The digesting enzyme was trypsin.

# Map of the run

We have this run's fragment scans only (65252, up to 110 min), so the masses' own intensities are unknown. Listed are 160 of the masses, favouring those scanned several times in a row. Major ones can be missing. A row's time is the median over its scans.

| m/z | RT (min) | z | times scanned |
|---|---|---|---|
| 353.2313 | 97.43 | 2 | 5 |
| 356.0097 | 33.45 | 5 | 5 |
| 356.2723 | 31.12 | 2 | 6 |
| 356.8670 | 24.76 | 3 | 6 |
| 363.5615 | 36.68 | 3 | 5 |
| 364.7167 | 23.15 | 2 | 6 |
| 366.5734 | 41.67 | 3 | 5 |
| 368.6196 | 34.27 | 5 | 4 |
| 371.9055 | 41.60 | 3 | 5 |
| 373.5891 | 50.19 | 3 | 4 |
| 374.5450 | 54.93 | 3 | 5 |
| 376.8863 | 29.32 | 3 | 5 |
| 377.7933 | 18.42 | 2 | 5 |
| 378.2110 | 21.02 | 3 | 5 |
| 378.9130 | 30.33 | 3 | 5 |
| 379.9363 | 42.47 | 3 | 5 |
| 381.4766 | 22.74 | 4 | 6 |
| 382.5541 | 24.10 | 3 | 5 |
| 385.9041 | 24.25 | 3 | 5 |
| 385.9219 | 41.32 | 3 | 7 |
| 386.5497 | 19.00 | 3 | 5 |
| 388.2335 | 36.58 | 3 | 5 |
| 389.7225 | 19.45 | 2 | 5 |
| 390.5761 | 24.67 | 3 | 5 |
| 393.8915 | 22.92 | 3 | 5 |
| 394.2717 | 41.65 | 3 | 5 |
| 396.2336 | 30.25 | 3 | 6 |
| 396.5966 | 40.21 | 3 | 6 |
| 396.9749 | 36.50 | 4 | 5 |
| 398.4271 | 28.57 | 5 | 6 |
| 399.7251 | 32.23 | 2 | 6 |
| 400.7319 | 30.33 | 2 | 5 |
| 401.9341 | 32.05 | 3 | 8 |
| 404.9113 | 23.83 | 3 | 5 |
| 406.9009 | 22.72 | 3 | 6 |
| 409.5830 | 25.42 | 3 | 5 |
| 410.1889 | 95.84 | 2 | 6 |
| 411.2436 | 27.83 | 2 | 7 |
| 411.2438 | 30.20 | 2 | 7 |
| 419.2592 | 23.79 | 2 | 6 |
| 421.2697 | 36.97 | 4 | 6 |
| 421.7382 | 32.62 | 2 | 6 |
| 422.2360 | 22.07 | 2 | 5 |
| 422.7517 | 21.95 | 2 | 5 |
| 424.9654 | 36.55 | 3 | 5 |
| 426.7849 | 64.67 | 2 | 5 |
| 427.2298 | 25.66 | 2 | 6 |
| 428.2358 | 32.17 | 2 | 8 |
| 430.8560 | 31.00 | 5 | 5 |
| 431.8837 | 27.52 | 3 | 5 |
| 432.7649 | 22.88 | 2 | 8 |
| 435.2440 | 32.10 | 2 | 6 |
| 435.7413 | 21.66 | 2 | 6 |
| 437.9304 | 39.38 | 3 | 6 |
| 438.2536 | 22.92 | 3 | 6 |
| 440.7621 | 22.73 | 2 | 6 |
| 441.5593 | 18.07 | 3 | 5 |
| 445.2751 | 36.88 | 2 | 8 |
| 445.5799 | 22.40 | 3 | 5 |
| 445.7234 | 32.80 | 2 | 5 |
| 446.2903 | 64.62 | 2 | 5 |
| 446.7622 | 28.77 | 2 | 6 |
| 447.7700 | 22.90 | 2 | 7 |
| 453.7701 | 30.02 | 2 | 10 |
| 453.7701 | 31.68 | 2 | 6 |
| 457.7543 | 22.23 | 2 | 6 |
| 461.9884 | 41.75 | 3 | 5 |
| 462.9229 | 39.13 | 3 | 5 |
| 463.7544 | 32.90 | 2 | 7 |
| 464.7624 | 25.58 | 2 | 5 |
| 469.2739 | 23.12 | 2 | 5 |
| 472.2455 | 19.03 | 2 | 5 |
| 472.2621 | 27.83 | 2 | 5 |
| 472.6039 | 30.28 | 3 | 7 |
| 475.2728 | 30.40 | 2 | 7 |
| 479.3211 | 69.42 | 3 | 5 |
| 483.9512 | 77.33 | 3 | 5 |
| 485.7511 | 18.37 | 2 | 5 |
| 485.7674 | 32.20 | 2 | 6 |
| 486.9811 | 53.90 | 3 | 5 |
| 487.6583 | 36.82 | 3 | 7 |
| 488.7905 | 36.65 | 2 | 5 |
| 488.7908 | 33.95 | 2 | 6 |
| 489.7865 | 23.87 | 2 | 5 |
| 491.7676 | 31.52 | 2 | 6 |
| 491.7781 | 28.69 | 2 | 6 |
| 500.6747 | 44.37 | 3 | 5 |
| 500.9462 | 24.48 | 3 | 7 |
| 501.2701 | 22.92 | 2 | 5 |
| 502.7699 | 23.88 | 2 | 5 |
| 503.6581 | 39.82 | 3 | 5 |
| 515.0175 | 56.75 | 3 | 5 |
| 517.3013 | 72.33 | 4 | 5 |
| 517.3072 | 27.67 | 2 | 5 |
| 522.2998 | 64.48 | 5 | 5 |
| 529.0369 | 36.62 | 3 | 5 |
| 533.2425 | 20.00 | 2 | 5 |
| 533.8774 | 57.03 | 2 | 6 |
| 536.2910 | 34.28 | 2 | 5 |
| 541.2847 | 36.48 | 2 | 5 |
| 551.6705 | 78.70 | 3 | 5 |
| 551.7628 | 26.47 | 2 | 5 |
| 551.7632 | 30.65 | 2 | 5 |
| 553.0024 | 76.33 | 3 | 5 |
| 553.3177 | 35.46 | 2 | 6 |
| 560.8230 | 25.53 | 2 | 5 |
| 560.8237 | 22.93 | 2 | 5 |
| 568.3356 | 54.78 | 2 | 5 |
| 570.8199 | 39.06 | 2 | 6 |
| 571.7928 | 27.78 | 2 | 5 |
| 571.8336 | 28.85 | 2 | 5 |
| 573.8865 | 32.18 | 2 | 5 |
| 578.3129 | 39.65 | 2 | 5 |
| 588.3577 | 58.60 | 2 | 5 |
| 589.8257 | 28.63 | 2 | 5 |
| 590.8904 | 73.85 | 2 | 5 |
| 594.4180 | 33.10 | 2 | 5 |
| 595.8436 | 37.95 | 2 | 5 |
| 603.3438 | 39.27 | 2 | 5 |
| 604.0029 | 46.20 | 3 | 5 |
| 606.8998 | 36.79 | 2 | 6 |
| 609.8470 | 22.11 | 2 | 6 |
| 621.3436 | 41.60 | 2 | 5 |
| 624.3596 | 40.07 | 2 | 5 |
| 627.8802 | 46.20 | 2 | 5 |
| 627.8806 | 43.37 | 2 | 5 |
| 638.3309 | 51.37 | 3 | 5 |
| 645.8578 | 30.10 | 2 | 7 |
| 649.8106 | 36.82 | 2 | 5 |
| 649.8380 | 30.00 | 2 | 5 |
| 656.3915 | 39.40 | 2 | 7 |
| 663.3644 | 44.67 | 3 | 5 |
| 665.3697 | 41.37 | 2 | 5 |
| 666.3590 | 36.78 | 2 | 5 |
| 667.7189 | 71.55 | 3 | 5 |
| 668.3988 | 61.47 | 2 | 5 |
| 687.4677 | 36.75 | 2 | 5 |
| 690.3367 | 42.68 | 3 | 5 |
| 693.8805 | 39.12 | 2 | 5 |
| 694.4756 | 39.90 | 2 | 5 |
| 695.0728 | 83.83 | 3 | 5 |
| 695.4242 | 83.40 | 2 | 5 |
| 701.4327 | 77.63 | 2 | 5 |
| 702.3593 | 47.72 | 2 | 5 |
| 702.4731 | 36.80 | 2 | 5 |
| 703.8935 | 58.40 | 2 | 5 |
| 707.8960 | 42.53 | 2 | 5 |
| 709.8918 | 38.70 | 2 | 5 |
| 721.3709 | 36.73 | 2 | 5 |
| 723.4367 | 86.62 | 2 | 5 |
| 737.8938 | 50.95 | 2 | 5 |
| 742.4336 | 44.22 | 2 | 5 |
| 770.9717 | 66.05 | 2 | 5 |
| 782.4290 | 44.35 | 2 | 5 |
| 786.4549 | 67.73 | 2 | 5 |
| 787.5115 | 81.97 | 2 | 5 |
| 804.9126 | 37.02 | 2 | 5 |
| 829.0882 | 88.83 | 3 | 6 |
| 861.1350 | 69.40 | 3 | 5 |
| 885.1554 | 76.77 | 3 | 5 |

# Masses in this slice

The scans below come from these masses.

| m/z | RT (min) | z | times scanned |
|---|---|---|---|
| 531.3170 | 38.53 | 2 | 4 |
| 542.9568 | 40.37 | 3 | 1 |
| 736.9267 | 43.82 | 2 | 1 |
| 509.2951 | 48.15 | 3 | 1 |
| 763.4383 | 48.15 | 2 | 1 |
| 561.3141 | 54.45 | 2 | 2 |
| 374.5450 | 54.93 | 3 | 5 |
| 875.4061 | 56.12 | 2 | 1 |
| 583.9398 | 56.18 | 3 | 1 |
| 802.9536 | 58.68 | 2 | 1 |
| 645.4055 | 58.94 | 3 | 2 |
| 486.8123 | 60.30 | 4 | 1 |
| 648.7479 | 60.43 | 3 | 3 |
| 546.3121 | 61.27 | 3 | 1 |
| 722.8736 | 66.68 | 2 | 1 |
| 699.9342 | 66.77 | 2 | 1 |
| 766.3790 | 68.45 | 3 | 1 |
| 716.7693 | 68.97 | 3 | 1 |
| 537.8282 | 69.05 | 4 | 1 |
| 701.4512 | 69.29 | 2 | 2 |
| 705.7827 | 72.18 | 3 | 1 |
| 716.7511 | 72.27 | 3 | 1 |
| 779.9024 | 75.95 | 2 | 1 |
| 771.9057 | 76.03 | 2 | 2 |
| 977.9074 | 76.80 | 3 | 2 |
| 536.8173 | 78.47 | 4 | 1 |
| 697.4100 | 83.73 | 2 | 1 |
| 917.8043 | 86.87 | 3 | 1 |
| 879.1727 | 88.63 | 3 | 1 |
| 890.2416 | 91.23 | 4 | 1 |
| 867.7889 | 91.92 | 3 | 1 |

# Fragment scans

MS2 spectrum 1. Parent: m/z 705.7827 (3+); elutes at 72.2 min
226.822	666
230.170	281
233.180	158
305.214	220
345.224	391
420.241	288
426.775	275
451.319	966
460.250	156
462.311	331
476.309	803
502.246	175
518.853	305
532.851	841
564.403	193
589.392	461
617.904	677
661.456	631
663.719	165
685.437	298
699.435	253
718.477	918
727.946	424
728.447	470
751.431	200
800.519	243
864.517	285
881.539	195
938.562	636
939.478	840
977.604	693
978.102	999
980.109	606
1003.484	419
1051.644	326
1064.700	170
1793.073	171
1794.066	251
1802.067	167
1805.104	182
Peak annotations:
- 305.21: intact tag
- 420.24: b1
- 426.78: b2^2
- 451.32: y1
- 476.31: b3^2
- 532.85: b4^2
- 564.40: y2
- 589.39: b5^2
- 617.90: b6^2
- 661.46: y3
- 699.44: b7^2
- 718.48: y4
- 727.95: b8^2
- 728.45: b8^2 13C
- 864.52: y5-NH3
- 881.54: y5
- 938.56: y6
- 1051.64: y7
- 1064.70: b4
What it could be:
* (+304.21)-DK(+304.21)VILGYGPIK(+304.21), confident, 99%
Likely interfering peptide: (+304.21)-M(+15.99)VVTLIHPIAM(+15.99)DDGLR [z=3] - y3 345.22, y4 460.25, b4 751.43, b6 977.60, y9 1003.48

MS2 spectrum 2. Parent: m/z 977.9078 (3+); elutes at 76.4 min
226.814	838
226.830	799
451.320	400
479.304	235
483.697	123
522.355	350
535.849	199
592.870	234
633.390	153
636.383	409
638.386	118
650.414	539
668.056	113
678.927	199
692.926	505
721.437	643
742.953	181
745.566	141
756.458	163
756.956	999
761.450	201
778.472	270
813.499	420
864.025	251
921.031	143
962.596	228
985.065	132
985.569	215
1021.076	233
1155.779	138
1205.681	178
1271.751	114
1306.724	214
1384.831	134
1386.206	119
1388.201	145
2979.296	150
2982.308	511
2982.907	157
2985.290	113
Peak annotations:
- 451.32: y1
- 479.30: b3^2
- 522.36: y2
- 535.85: b4^2
- 592.87: b5^2
- 633.39: y3-NH3
- 636.38: b6^2
- 650.41: y3
- 692.93: b7^2
- 721.44: b8^2
- 756.96: b9^2
- 761.45: y4-NH3
- 778.47: y4
- 813.50: b10^2
- 864.03: b11^2
- 921.03: b13^2
- 962.60: y6
- 985.57: b14^2
- 1021.08: b15^2
- 1205.68: y9
- 1271.75: b6
- 1306.72: y10
- 1384.83: b7
What it could be:
* (+304.21)-K(+304.21)GYINSLGALTGGQ(+0.98)ALQQAK(+304.21), confident, 98%

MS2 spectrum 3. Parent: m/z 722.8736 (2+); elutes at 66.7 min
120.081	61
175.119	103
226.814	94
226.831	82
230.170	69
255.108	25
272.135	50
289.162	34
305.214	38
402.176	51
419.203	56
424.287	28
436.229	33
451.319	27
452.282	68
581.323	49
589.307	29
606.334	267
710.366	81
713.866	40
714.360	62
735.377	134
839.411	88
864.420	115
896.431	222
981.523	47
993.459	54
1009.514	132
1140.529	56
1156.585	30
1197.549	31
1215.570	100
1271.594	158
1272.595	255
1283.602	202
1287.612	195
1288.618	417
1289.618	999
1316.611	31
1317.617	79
Peak annotations:
- 120.08: imm(F)
- 175.12: y1
- 272.14: y2-NH3
- 289.16: y2
- 305.21: intact tag
- 419.20: y3-NH3
- 424.29: a1
- 436.23: y3
- 452.28: b1
- 581.32: b2
- 589.31: y5-NH3
- 606.33: y5
- 710.37: b3
- 713.87: parent-H2O^2
- 714.36: parent-NH3^2
- 735.38: y6
- 839.41: b4
- 864.42: y7
- 896.43: b5
- 981.52: a6
- 993.46: y8
- 1009.51: b6
- 1156.59: b7
What it could be:
* (+304.21)-FEEEGIFNR, confident, 99%

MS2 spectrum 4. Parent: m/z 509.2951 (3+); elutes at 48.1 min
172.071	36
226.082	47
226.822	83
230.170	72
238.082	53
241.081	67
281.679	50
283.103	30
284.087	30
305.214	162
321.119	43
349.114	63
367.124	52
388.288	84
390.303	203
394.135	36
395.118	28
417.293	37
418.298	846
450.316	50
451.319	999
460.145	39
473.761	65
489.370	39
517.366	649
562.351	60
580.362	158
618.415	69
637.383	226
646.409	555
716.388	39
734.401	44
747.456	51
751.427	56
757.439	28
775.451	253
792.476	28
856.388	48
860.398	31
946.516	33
Peak annotations:
- 172.07: int. NG
- 281.68: y2-H2O^2
- 305.21: intact tag
- 390.30: a1
- 418.30: b1
- 451.32: y1
- 489.37: a2
- 517.37: b2
- 562.35: y2-H2O
- 580.36: y2
- 618.42: a3
- 637.38: y3
- 646.41: b3
- 734.40: y4-NH3
- 747.46: a4
- 751.43: y4
- 757.44: b4-H2O
- 775.45: b4
- 946.52: b6
What it could be:
* (+304.21)-IVEENGEK(+304.21), confident, 99%

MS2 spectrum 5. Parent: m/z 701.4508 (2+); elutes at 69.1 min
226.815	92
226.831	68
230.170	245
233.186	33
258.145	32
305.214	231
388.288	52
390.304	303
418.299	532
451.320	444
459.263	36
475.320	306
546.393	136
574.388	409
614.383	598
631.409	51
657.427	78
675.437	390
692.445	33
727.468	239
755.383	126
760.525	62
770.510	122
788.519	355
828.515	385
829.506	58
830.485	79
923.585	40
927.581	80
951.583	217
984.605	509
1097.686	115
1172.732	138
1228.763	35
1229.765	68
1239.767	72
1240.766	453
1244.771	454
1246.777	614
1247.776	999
Peak annotations:
- 258.15: int. GVT
- 305.21: intact tag
- 390.30: a1
- 418.30: b1
- 451.32: y1
- 475.32: b2
- 546.39: a3
- 574.39: b3
- 614.38: y2
- 657.43: b4-H2O
- 675.44: b4
- 692.45: parent-H2O^2
- 727.47: y3
- 760.53: a5
- 770.51: b5-H2O
- 788.52: b5
- 828.52: y4
- 923.59: a6
- 927.58: y5
- 951.58: b6
- 984.61: y6
What it could be:
* (+304.21)-IGVTIYK(+304.21), confident, 99%

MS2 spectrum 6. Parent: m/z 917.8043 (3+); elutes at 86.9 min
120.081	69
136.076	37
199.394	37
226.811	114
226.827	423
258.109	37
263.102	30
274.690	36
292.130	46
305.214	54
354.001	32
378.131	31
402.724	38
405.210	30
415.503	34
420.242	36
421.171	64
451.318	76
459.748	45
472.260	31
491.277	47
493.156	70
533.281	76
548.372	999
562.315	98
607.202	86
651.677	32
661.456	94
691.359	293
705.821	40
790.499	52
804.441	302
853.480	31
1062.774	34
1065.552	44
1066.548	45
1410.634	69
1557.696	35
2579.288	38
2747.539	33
Peak annotations:
- 120.08: imm(F)
- 136.08: imm(Y)
- 258.11: int. QE
- 263.10: int. FD
- 274.69: y2^2
- 292.13: int. YQ
- 305.21: intact tag
- 378.13: int. FDD
- 405.21: int. LYQ
- 420.24: b1
- 421.17: int. YQE
- 451.32: y1
- 491.28: b2
- 493.16: int. FDDD
- 548.37: y2
- 562.32: b3
- 661.46: y3
- 691.36: b4
- 790.50: y4
- 804.44: b5
- 1065.55: b7
- 1066.55: b7 13C
- 1410.63: b10
- 1557.70: b11
What it could be:
* (+304.21)-DAAEINFDDDFLYQEIPK(+304.21), confident, 99%

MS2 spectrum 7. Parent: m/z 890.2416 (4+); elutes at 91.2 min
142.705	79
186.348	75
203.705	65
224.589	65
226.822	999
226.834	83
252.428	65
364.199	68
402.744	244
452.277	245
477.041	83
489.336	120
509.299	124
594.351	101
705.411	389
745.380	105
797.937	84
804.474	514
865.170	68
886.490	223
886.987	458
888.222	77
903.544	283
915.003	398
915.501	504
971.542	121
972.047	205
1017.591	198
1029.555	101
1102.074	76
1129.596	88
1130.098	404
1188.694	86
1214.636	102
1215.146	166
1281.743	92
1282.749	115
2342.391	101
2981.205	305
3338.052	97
Peak annotations:
- 489.34: b2
- 705.41: b4
- 804.47: b5
- 886.49: y12^2
- 886.99: y12^2 13C
- 903.54: b6
- 915.00: y13^2
- 915.50: y13^2 13C
- 971.54: y14^2
- 972.05: y14^2 13C
- 1017.59: b7
- 1129.60: y18^2
- 1214.64: y20^2
- 1215.15: y20^2 13C
- 1281.74: y8
- 1282.75: y8 13C
What it could be:
* (+304.21)-AITDVVNIGIGGSDLGPYMVTEALRPYK(+304.21), possible, 60%
* (+304.21)-AITDVVNIGIGGSDLGPFM(+15.99)VTEALRPYK(+304.21), unlikely, 25%

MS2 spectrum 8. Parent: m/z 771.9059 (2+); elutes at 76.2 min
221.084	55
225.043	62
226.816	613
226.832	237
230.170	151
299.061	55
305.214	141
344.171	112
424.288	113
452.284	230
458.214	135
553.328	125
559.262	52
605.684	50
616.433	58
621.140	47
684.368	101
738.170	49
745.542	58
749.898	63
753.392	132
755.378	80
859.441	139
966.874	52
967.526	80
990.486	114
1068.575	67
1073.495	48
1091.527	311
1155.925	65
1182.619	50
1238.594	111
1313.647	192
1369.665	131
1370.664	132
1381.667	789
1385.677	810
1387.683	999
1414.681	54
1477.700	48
Peak annotations:
- 305.21: intact tag
- 344.17: y2-NH3
- 424.29: a1
- 452.28: b1
- 458.21: y3-NH3
- 553.33: b2
- 559.26: y4-NH3
- 684.37: b3
- 753.39: b4-H2O
- 755.38: y6-NH3
- 859.44: y7
- 967.53: b6
- 990.49: y8
- 1068.58: b7
- 1091.53: y9
- 1182.62: b8
What it could be:
* (+304.21)-FTMSPVTNWR, confident, 99%

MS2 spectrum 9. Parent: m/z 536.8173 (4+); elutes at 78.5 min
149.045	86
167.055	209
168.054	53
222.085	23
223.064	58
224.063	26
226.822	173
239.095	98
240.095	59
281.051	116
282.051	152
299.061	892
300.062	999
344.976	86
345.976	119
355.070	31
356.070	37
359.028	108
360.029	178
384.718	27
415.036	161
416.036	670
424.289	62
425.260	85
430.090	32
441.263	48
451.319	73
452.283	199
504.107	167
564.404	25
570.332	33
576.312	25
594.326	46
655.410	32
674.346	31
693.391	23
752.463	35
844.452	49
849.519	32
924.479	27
Peak annotations:
- 384.72: b4^2
- 441.26: b5^2
- 451.32: y1
- 564.40: y2
- 570.33: b2
What it could be:
* (+304.21)-HQPTLWNQISALK(+304.21), probable, 90%

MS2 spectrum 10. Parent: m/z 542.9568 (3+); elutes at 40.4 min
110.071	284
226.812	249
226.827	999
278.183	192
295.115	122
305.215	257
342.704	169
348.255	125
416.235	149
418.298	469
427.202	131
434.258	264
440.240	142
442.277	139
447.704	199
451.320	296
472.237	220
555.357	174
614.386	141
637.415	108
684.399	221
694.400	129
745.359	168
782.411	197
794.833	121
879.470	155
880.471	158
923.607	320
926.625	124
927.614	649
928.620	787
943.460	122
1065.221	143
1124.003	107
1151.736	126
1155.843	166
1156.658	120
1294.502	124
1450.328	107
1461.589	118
Peak annotations:
- 110.07: imm(H)
- 278.18: b2^2
- 305.22: intact tag
- 342.70: b3^2
- 418.30: b1
- 440.24: y8-CH4SO^2
- 442.28: y4-CH4SO
- 472.24: y8^2
- 555.36: b2
- 684.40: b3
- 782.41: y7-CH4SO
- 879.47: y8-CH4SO
- 880.47: y8-CH4SO 13C
- 943.46: y8
What it could be:
* (+304.21)-IHEPPNEM(+15.99)AIR, probable, 85%

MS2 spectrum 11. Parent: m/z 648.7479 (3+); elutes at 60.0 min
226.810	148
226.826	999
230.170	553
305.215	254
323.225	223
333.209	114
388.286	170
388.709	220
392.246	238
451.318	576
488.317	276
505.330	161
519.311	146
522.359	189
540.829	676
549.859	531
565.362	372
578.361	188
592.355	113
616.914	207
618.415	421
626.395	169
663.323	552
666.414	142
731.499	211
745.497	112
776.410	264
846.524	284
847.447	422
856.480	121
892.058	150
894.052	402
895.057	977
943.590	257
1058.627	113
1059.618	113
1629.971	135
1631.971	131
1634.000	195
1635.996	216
Peak annotations:
- 305.22: intact tag
- 392.25: b1
- 451.32: y1
- 505.33: b2
- 549.86: y4^2
- 618.42: b3
- 666.41: y3
- 731.50: b4
- 846.52: b5
What it could be:
* (+304.21)-SILIDK(+304.21)NTK(+304.21), confident, 98%
Likely interfering peptide: (+304.21)-GGEDLALEYQNK(+304.21) [z=3] - y2 565.36, b4 663.32, b5 776.41, b6 847.45, y4 856.48

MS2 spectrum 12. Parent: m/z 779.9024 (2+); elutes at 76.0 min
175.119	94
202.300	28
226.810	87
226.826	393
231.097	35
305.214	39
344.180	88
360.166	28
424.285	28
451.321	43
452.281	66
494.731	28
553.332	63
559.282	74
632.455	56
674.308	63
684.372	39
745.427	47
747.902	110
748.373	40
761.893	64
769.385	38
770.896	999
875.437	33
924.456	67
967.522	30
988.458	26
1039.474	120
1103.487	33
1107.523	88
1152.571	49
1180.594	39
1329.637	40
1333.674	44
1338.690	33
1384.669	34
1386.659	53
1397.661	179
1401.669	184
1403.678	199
Compared with scan 8, this peptide measures about 15.99 Da heavier. Recurring here: scan 8's b1, b2, b3 and b6. Moved by the same mass: scan 8's y7 to 875.44, y9 to 1107.52.
Peak annotations:
- 175.12: y1
- 305.21: intact tag
- 360.17: y2-NH3
- 424.29: a1
- 452.28: b1
- 494.73: y8-H2O^2
- 553.33: b2
- 684.37: b3
- 770.90: parent-H2O^2
- 875.44: y7
- 967.52: b6
- 988.46: y8-H2O
- 1107.52: y9
What it could be:
* (+304.21)-FTMSPVTNW(+15.99)R, possible, 55%

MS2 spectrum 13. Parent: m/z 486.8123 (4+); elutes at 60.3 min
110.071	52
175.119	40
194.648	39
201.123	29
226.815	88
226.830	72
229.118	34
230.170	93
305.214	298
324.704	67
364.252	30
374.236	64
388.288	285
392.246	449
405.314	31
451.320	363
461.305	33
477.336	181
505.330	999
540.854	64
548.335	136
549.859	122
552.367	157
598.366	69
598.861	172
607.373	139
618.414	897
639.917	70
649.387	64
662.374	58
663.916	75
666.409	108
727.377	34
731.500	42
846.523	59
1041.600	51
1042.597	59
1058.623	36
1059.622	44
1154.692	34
Same neutral mass as scan 11, in a different charge state and at about the same time. The peaks in common include that scan's b1, b2, b3, b4, b5, y1, y3 and y4^2.
Peak annotations:
- 201.12: int. ID-CO
- 229.12: int. ID
- 305.21: intact tag
- 324.70: y3-H2O^2
- 364.25: a1
- 392.25: b1
- 451.32: y1
- 477.34: a2
- 505.33: b2
- 540.85: y4-H2O^2
- 548.34: int. DK(+304.21)
- 549.86: y4^2
- 552.37: y2
- 598.37: y5-H2O^2
- 598.86: y5-NH3^2
- 607.37: y5^2
- 618.41: b3
- 639.92: b6^2
- 649.39: y3-NH3
- 662.37: int. DK(+304.21)N
- 663.92: y6^2
- 666.41: y3
- 731.50: b4
- 846.52: b5
What it could be:
* (+304.21)-SILIDK(+304.21)NTK(+304.21), confident, 99%

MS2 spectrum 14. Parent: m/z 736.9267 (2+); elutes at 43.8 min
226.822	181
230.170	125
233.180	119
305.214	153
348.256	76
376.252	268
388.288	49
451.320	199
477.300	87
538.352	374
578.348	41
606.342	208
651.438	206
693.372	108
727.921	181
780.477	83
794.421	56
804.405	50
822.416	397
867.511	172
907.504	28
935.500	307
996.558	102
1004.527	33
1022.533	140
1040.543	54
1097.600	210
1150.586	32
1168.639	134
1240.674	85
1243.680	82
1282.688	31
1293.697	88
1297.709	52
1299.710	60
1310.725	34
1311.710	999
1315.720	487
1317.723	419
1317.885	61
Peak annotations:
- 305.21: intact tag
- 348.26: a1
- 376.25: b1
- 451.32: y1
- 477.30: b2
- 538.35: y2
- 578.35: a3
- 606.34: b3
- 651.44: y3
- 693.37: b4
- 727.92: parent-H2O^2
- 780.48: y4
- 794.42: a5
- 804.41: b5-H2O
- 822.42: b5
- 867.51: y5
- 907.50: a6
- 935.50: b6
- 996.56: y6
- 1004.53: b7-H2O
- 1022.53: b7
- 1097.60: y7
What it could be:
* (+304.21)-ATESEISK(+304.21), confident, 99%

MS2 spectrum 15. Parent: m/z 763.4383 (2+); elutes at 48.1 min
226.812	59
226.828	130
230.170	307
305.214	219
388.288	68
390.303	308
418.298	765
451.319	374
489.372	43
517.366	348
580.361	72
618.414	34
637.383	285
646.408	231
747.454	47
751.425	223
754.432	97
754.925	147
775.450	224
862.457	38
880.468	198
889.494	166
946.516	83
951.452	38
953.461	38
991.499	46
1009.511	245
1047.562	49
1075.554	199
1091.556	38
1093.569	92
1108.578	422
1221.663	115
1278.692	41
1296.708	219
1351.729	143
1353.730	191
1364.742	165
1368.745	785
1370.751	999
The same neutral mass as scan 4, in a different charge state and at about the same time. Recurring here: that scan's b2, b3, b4, b6, y1, y2, y3 and y4.
Peak annotations:
- 305.21: intact tag
- 390.30: a1
- 418.30: b1
- 451.32: y1
- 489.37: a2
- 517.37: b2
- 580.36: y2
- 618.41: a3
- 637.38: y3
- 646.41: b3
- 747.45: a4
- 751.43: y4
- 754.43: parent-H2O^2
- 754.93: parent-NH3^2
- 775.45: b4
- 862.46: y5-H2O
- 880.47: y5
- 889.49: b5
- 946.52: b6
- 991.50: y6-H2O
- 1009.51: y6
- 1047.56: a7
- 1075.55: b7
- 1091.56: y7-NH3
- 1108.58: y7
What it could be:
* (+304.21)-IVEENGEK(+304.21), confident, 99%

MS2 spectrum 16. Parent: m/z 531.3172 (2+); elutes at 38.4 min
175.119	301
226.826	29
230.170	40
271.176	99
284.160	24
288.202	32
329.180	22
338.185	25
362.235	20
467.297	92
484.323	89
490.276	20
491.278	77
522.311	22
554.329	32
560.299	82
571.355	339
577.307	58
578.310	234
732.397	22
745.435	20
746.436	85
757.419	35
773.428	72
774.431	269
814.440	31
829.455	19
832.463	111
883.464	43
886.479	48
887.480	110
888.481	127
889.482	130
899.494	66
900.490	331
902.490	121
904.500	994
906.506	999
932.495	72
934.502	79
Peak annotations:
- 175.12: y1
- 271.18: y2-NH3
- 284.16: int. SPV
- 288.20: y2
- 362.24: b1
- 467.30: y4-NH3
- 484.32: y4
- 491.28: b2
- 522.31: parent-H2O^2
- 554.33: y5-NH3
- 560.30: b3-H2O
- 571.36: y5
- 578.31: b3
- 746.44: a5
- 774.43: b5
What it could be:
* (+304.21)-GESPVIR, confident, 99%

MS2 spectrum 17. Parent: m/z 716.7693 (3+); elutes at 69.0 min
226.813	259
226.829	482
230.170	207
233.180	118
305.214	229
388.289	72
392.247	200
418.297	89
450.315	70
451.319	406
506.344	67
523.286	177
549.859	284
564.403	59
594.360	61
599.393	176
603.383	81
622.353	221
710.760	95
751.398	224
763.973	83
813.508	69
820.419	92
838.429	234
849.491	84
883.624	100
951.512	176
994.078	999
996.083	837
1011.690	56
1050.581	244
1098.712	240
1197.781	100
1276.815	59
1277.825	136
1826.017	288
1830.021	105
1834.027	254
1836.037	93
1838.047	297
Peak annotations:
- 305.21: intact tag
- 392.25: b1
- 451.32: y1
- 506.34: y3^2
- 523.29: b2
- 549.86: y4^2
- 594.36: a3
- 599.39: y5^2
- 622.35: b3
- 710.76: parent-H2O^3
- 751.40: b4
- 763.97: y8^2
- 813.51: y9^2
- 820.42: b5-H2O
- 838.43: b5
- 849.49: b10^2
- 883.62: y2
- 951.51: b6
- 1050.58: b7
- 1098.71: y4
- 1197.78: y5
What it could be:
* (+304.21)-SMVESLVSQK(+304.21)K(+304.21), confident, 99%

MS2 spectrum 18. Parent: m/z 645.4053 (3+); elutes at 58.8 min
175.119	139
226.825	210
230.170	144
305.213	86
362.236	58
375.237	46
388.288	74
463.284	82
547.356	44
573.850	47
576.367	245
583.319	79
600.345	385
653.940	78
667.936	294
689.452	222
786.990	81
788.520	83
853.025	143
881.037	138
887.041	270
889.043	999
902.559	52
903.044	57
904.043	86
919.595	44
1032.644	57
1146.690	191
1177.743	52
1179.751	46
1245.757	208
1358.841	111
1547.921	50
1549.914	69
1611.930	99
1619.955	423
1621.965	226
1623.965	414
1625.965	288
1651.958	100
Peak annotations:
- 175.12: y1
- 305.21: intact tag
- 362.24: b1
- 375.24: y3
- 463.28: b2
- 573.85: y7^2
- 576.37: b3
- 583.32: y5-NH3
- 600.35: y5
- 667.94: b7^2
- 689.45: b4
- 786.99: y11^2
- 788.52: b5
- 902.56: b6
- 1032.64: y6
- 1146.69: y7
- 1245.76: y8
- 1358.84: y9
What it could be:
* (+304.21)-GTLIVNK(+304.21)PQSLR, confident, 99%

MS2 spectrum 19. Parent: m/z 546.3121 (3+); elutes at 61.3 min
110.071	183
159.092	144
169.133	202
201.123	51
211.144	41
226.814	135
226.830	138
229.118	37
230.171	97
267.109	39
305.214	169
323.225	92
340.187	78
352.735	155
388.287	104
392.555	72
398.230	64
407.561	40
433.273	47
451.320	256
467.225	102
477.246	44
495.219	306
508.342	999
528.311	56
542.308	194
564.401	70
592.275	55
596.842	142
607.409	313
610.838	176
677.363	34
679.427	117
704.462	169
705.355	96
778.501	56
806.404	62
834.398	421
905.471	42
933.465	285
Peak annotations:
- 110.07: imm(H)
- 201.12: a2
- 211.14: int. PI
- 229.12: b2
- 267.11: int. EH
- 305.21: intact tag
- 340.19: int. PIE
- 352.74: y4^2
- 451.32: y1
- 467.23: a4
- 477.25: int. LEHP
- 495.22: b4
- 508.34: y2
- 592.28: b5
- 607.41: y3
- 677.36: a6
- 704.46: y4
- 705.36: b6
- 806.40: a7
- 834.40: b7
- 905.47: a8
- 933.47: b8
What it could be:
* DLEHPIEVPVGK(+304.21), confident, 99%

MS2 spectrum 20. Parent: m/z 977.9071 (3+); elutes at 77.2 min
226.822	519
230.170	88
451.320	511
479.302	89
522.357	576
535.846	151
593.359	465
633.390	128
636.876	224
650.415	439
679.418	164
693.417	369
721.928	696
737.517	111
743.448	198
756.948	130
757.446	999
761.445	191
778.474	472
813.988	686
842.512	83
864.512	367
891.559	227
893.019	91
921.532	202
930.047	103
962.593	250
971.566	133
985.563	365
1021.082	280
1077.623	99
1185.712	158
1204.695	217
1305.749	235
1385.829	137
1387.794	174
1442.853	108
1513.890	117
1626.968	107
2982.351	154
The same precursor as scan 2. A modification may sit on another residue here, which would move the fragments between the two sites. The peaks in common include scan 2's b4^2, b14^2, b15^2, y1, y2, y3, y4 and y6.
Peak annotations:
- 451.32: y1
- 479.30: b3^2
- 522.36: y2
- 535.85: b4^2
- 593.36: b5^2
- 633.39: y3-NH3
- 636.88: b6^2
- 650.42: y3
- 693.42: b7^2
- 721.93: b8^2
- 737.52: b1
- 757.45: b9^2
- 761.45: y4-NH3
- 778.47: y4
- 813.99: b10^2
- 864.51: b11^2
- 891.56: y5
- 893.02: b12^2
- 921.53: b13^2
- 962.59: y6
- 985.56: b14^2
- 1021.08: b15^2
- 1077.62: b16^2
- 1185.71: b5
- 1204.70: y9
- 1305.75: y10
- 1385.83: b7
- 1442.85: b8
- 1513.89: b9
- 1626.97: b10
What it could be:
* (+304.21)-K(+304.21)GYIN(+0.98)SLGALTGGQALQQAK(+304.21), confident, 99%

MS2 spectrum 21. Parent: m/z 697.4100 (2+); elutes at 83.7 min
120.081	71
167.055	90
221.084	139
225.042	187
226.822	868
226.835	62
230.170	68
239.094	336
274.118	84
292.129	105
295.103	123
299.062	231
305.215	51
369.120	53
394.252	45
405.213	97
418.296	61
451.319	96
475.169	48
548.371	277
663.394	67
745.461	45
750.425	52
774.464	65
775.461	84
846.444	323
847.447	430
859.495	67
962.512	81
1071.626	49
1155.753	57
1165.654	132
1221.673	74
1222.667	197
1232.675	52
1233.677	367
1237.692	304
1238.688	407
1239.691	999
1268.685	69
Peak annotations: none
What it could be: no peptide assigned

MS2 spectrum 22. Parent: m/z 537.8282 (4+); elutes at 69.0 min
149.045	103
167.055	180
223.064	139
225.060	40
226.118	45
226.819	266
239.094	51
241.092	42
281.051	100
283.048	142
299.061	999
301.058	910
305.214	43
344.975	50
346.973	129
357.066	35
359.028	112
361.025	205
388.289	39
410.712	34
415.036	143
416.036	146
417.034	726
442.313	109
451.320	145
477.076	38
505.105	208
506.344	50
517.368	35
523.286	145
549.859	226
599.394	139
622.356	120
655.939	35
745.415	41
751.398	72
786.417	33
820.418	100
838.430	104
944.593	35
Same neutral mass as scan 17, in a different charge state and at about the same time. The peaks in common include that scan's b2, b3, b4, b5, y1, y3^2, y4^2 and y5^2.
Peak annotations:
- 305.21: intact tag
- 442.31: y2^2
- 451.32: y1
- 506.34: y3^2
- 523.29: b2
- 549.86: y4^2
- 599.39: y5^2
- 622.36: b3
- 655.94: y6^2
- 751.40: b4
- 820.42: b5-H2O
- 838.43: b5
What it could be:
* (+304.21)-SMVESLVSQK(+304.21)K(+304.21), confident, 99%

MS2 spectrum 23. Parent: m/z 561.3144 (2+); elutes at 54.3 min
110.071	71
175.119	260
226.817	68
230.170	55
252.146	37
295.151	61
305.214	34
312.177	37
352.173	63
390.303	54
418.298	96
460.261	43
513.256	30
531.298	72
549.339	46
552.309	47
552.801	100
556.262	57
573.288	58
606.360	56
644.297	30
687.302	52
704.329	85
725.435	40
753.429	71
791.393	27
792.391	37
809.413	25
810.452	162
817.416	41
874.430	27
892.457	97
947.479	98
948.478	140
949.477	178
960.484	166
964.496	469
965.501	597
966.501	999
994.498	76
Peak annotations:
- 110.07: imm(H)
- 175.12: y1
- 295.15: y2-NH3
- 305.21: intact tag
- 312.18: y2
- 352.17: y3-NH3
- 390.30: a1
- 418.30: b1
- 549.34: b2
- 552.31: parent-H2O^2
- 552.80: parent-NH3^2
- 556.26: y5-NH3
- 573.29: y5
- 606.36: b3
- 687.30: y6-NH3
- 704.33: y6
- 725.44: a4
- 753.43: b4
- 810.45: b5
What it could be:
* (+304.21)-LMGFGHR, confident, 99%

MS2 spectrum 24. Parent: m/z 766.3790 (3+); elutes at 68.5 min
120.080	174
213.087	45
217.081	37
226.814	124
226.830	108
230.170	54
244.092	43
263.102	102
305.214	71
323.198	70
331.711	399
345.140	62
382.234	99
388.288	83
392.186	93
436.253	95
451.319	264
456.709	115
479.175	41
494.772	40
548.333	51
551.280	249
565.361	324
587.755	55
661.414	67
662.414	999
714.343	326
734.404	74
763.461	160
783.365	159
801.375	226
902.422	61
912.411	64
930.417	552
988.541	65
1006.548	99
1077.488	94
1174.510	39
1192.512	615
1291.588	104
Peak annotations:
- 120.08: imm(F)
- 217.08: int. SE
- 244.09: int. GGE
- 263.10: int. FD
- 305.21: intact tag
- 323.20: y3-NH3^2
- 331.71: y3^2
- 345.14: int. GGET
- 382.23: y4^2
- 436.25: b1
- 451.32: y1
- 479.18: int. SEFD
- 494.77: y7-H2O^2
- 548.33: y2-NH3
- 551.28: b2
- 565.36: y2
- 662.41: y3
- 714.34: b3
- 763.46: y4
- 783.37: b4-H2O
- 801.38: b4
- 902.42: a5
- 912.41: b5-H2O
- 930.42: b5
- 988.54: y7-H2O
- 1006.55: y7
- 1077.49: b6
- 1174.51: b7-H2O
- 1192.51: b7
- 1291.59: b8
What it could be:
* (+304.21)-MDYSEFDVGGETPNK(+304.21), confident, 99%

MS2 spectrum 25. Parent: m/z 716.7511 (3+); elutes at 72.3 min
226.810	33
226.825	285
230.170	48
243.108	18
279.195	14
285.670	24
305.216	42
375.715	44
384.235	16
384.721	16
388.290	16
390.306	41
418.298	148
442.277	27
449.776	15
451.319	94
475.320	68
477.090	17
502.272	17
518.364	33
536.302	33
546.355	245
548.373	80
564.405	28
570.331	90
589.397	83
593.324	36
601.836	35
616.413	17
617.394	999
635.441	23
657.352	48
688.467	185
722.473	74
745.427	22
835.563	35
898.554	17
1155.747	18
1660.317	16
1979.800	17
Relative to scan 9, this peptide measures about 3.99 Da heavier. Shared peaks include that scan's b2, b4^2, y1 and y2.
Peak annotations:
- 285.67: b2^2
- 305.22: intact tag
- 375.72: b4-H2O^2
- 384.72: b4^2
- 442.28: b1
- 451.32: y1
- 536.30: b6^2
- 564.41: y2
- 570.33: b2
- 593.32: b7^2
- 635.44: y3
- 657.35: b8^2
- 722.47: y4
- 835.56: y5
What it could be:
* (+304.21)-HQPTLW(+3.99)NQISALK(+304.21), probable, 85%

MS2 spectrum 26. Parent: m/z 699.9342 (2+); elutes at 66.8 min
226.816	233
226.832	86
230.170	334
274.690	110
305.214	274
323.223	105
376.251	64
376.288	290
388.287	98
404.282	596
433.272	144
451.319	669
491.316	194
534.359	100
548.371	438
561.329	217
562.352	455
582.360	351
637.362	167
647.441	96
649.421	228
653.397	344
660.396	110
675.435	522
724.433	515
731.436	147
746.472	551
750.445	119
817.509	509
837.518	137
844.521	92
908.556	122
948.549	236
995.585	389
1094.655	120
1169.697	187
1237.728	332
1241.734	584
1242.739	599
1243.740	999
Peak annotations:
- 305.21: intact tag
- 376.29: a1
- 404.28: b1
- 451.32: y1
- 491.32: b2
- 534.36: a3
- 562.35: b3
- 582.36: y2
- 647.44: a4
- 653.40: y3
- 675.44: b4
- 724.43: y4
- 746.47: b5
- 817.51: b6
- 837.52: y5
- 908.56: y6
- 948.55: b7
- 995.59: y7
What it could be:
* (+304.21)-VSAIAAMK(+304.21), confident, 99%

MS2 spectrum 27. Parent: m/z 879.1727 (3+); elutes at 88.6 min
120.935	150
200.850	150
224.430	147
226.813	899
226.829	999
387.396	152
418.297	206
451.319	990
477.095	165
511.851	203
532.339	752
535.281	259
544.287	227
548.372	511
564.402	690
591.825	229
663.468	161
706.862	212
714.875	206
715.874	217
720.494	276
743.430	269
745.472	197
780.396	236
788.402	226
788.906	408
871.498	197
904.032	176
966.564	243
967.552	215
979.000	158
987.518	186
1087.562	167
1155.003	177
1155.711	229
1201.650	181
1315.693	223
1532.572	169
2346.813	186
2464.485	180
Peak annotations:
- 418.30: b1
- 451.32: y1
- 532.34: b2
- 564.40: y2
- 663.47: y3
- 720.49: y4
- 743.43: b4
- 871.50: b5
- 1087.56: b7
What it could be:
* (+304.21)-LNPNQDTINNFLLNGVIK(+304.21), confident, 99%

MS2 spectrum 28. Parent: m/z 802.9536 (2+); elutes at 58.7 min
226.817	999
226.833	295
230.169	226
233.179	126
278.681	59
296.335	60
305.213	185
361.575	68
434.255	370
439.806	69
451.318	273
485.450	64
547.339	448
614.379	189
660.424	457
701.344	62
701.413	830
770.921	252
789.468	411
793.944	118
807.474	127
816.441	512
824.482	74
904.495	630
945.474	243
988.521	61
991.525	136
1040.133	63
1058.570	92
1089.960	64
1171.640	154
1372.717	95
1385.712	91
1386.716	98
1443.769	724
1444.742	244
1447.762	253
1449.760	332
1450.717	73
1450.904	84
Peak annotations:
- 305.21: intact tag
- 434.26: b1
- 451.32: y1
- 547.34: b2
- 614.38: y2
- 660.42: b3
- 701.41: y3
- 789.47: b4
- 793.94: parent-H2O^2
- 816.44: y4
- 904.50: b5
- 945.47: y5
- 991.53: b6
- 1058.57: y6
- 1171.64: y7
What it could be:
* (+304.21)-ELIEN(+0.98)SYK(+304.21), confident, 99%

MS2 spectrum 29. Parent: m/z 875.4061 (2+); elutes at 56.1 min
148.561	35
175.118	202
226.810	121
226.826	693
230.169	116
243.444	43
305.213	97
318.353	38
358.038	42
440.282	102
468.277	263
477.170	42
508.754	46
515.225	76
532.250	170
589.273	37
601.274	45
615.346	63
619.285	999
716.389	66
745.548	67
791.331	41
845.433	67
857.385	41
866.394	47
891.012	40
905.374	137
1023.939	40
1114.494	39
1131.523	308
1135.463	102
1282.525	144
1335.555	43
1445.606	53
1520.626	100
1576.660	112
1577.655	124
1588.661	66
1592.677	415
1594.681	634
Peak annotations:
- 175.12: y1
- 305.21: intact tag
- 440.28: a1
- 468.28: b1
- 515.23: y4-NH3
- 532.25: y4
- 601.27: y5-H2O
- 615.35: b2
- 619.29: y5
- 716.39: b3
- 791.33: y7
- 845.43: b4
- 866.39: parent-H2O^2
- 905.37: y8
- 1114.49: b7-NH3
- 1131.52: b7
- 1135.46: y10
- 1282.53: y11
What it could be:
* (+304.21)-YFTENGDSPMER, confident, 99%

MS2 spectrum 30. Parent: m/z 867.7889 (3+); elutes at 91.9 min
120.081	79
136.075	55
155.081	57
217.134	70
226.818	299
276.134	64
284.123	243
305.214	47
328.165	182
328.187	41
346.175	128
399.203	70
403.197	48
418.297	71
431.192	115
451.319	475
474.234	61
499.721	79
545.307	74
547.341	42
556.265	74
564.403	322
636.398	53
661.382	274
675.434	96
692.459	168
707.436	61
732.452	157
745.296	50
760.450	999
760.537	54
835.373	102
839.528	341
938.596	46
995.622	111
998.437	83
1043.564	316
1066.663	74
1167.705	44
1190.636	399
Peak annotations:
- 136.08: imm(Y)
- 305.21: intact tag
- 451.32: y1
- 636.40: y3
- 707.44: y4
- 835.37: b5
- 998.44: b6
What it could be:
* (+304.21)-DEDGNYLVDVILDEAANK(+304.21), probable, 90%
Likely interfering peptide: (+304.21)-LENVPGEFPFTAGVFQLK(+304.21) [z=3] - b2 547.34, y2 564.40, b3 661.38, y3 692.46, b4 760.45, y4 839.53, y5 938.60, y6 995.62, b7 1043.56, y7 1066.66, y8 1167.71, b8 1190.64

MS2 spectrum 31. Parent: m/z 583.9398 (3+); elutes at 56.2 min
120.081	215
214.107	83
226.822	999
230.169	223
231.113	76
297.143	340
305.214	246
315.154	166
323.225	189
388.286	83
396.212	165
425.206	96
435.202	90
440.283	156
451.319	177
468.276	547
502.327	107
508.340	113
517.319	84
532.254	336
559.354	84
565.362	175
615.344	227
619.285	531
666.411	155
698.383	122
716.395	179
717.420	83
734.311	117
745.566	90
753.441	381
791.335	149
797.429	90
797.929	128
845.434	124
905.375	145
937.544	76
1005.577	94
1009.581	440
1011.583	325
The same neutral mass as scan 29, at another charge and at about the same time. Recurring here: that scan's b1, b2, b3, b4, y4, y5, y7 and y8.
Peak annotations:
- 120.08: imm(F)
- 305.21: intact tag
- 435.20: y3
- 440.28: a1
- 468.28: b1
- 532.25: y4
- 615.34: b2
- 619.29: y5
- 698.38: b3-H2O
- 716.40: b3
- 734.31: y6
- 791.34: y7
- 845.43: b4
- 905.38: y8
What it could be:
* (+304.21)-YFTENGDSPMER, confident, 99%

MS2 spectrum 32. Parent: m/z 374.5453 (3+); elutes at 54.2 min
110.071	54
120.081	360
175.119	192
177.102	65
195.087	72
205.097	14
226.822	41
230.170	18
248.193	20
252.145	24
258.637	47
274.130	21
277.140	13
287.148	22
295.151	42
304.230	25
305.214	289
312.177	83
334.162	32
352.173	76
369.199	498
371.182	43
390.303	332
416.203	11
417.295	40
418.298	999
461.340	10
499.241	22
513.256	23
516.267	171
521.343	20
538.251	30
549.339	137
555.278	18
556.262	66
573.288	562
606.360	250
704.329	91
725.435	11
Same neutral mass as scan 23, in a different charge state and at about the same time. Shared peaks include that scan's b1, b2, b3, y1, y2, y5 and y6.
Peak annotations:
- 110.07: imm(H)
- 120.08: imm(F)
- 175.12: y1
- 177.10: int. GF-CO
- 195.09: int. GH
- 205.10: int. GF
- 258.64: y4^2
- 287.15: y5^2
- 295.15: y2-NH3
- 305.21: intact tag
- 312.18: y2
- 352.17: y3-NH3
- 369.20: y3
- 390.30: a1
- 418.30: b1
- 499.24: y4-NH3
- 516.27: y4
- 521.34: a2
- 549.34: b2
- 556.26: y5-NH3
- 573.29: y5
- 606.36: b3
- 704.33: y6
What it could be:
* (+304.21)-LMGFGHR, confident, 99%

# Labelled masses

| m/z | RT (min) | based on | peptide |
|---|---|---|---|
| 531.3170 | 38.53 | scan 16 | (+304.21)-GESPVIR |
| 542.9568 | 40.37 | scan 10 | (+304.21)-IHEPPNEM(+15.99)AIR |
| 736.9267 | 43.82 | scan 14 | (+304.21)-ATESEISK(+304.21) |
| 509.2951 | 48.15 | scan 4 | (+304.21)-IVEENGEK(+304.21) |
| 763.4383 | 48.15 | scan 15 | (+304.21)-IVEENGEK(+304.21) |
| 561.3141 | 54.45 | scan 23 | (+304.21)-LMGFGHR |
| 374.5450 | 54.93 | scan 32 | (+304.21)-LMGFGHR |
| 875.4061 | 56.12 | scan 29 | (+304.21)-YFTENGDSPMER |
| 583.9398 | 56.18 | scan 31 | (+304.21)-YFTENGDSPMER |
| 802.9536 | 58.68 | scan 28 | (+304.21)-ELIEN(+0.98)SYK(+304.21) |
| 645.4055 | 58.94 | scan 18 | (+304.21)-GTLIVNK(+304.21)PQSLR |
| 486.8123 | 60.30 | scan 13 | (+304.21)-SILIDK(+304.21)NTK(+304.21) |
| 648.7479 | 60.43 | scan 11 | (+304.21)-SILIDK(+304.21)NTK(+304.21) |
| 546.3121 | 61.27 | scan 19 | DLEHPIEVPVGK(+304.21) |
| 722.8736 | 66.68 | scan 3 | (+304.21)-FEEEGIFNR |
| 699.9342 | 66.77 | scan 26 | (+304.21)-VSAIAAMK(+304.21) |
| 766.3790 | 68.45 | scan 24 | (+304.21)-MDYSEFDVGGETPNK(+304.21) |
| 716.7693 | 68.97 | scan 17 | (+304.21)-SMVESLVSQK(+304.21)K(+304.21) |
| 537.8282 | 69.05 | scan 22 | (+304.21)-SMVESLVSQK(+304.21)K(+304.21) |
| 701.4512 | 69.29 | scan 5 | (+304.21)-IGVTIYK(+304.21) |
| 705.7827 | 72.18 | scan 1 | (+304.21)-DK(+304.21)VILGYGPIK(+304.21) |
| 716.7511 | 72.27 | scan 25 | (+304.21)-HQPTLW(+3.99)NQISALK(+304.21) |
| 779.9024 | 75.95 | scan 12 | (+304.21)-FTMSPVTNW(+15.99)R (uncertain) |
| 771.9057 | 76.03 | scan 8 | (+304.21)-FTMSPVTNWR |
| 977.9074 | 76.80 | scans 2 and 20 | (+304.21)-K(+304.21)GYIN(+0.98)SLGALTGGQALQQAK(+304.21) |
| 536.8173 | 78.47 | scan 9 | (+304.21)-HQPTLWNQISALK(+304.21) |
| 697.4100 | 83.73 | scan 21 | not assigned |
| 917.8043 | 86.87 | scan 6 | (+304.21)-DAAEINFDDDFLYQEIPK(+304.21) |
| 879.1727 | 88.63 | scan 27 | (+304.21)-LNPNQDTINNFLLNGVIK(+304.21) |
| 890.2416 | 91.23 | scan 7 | (+304.21)-AITDVVNIGIGGSDLGPYMVTEALRPYK(+304.21) (uncertain) |
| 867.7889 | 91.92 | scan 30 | (+304.21)-DEDGNYLVDVILDEAANK(+304.21) |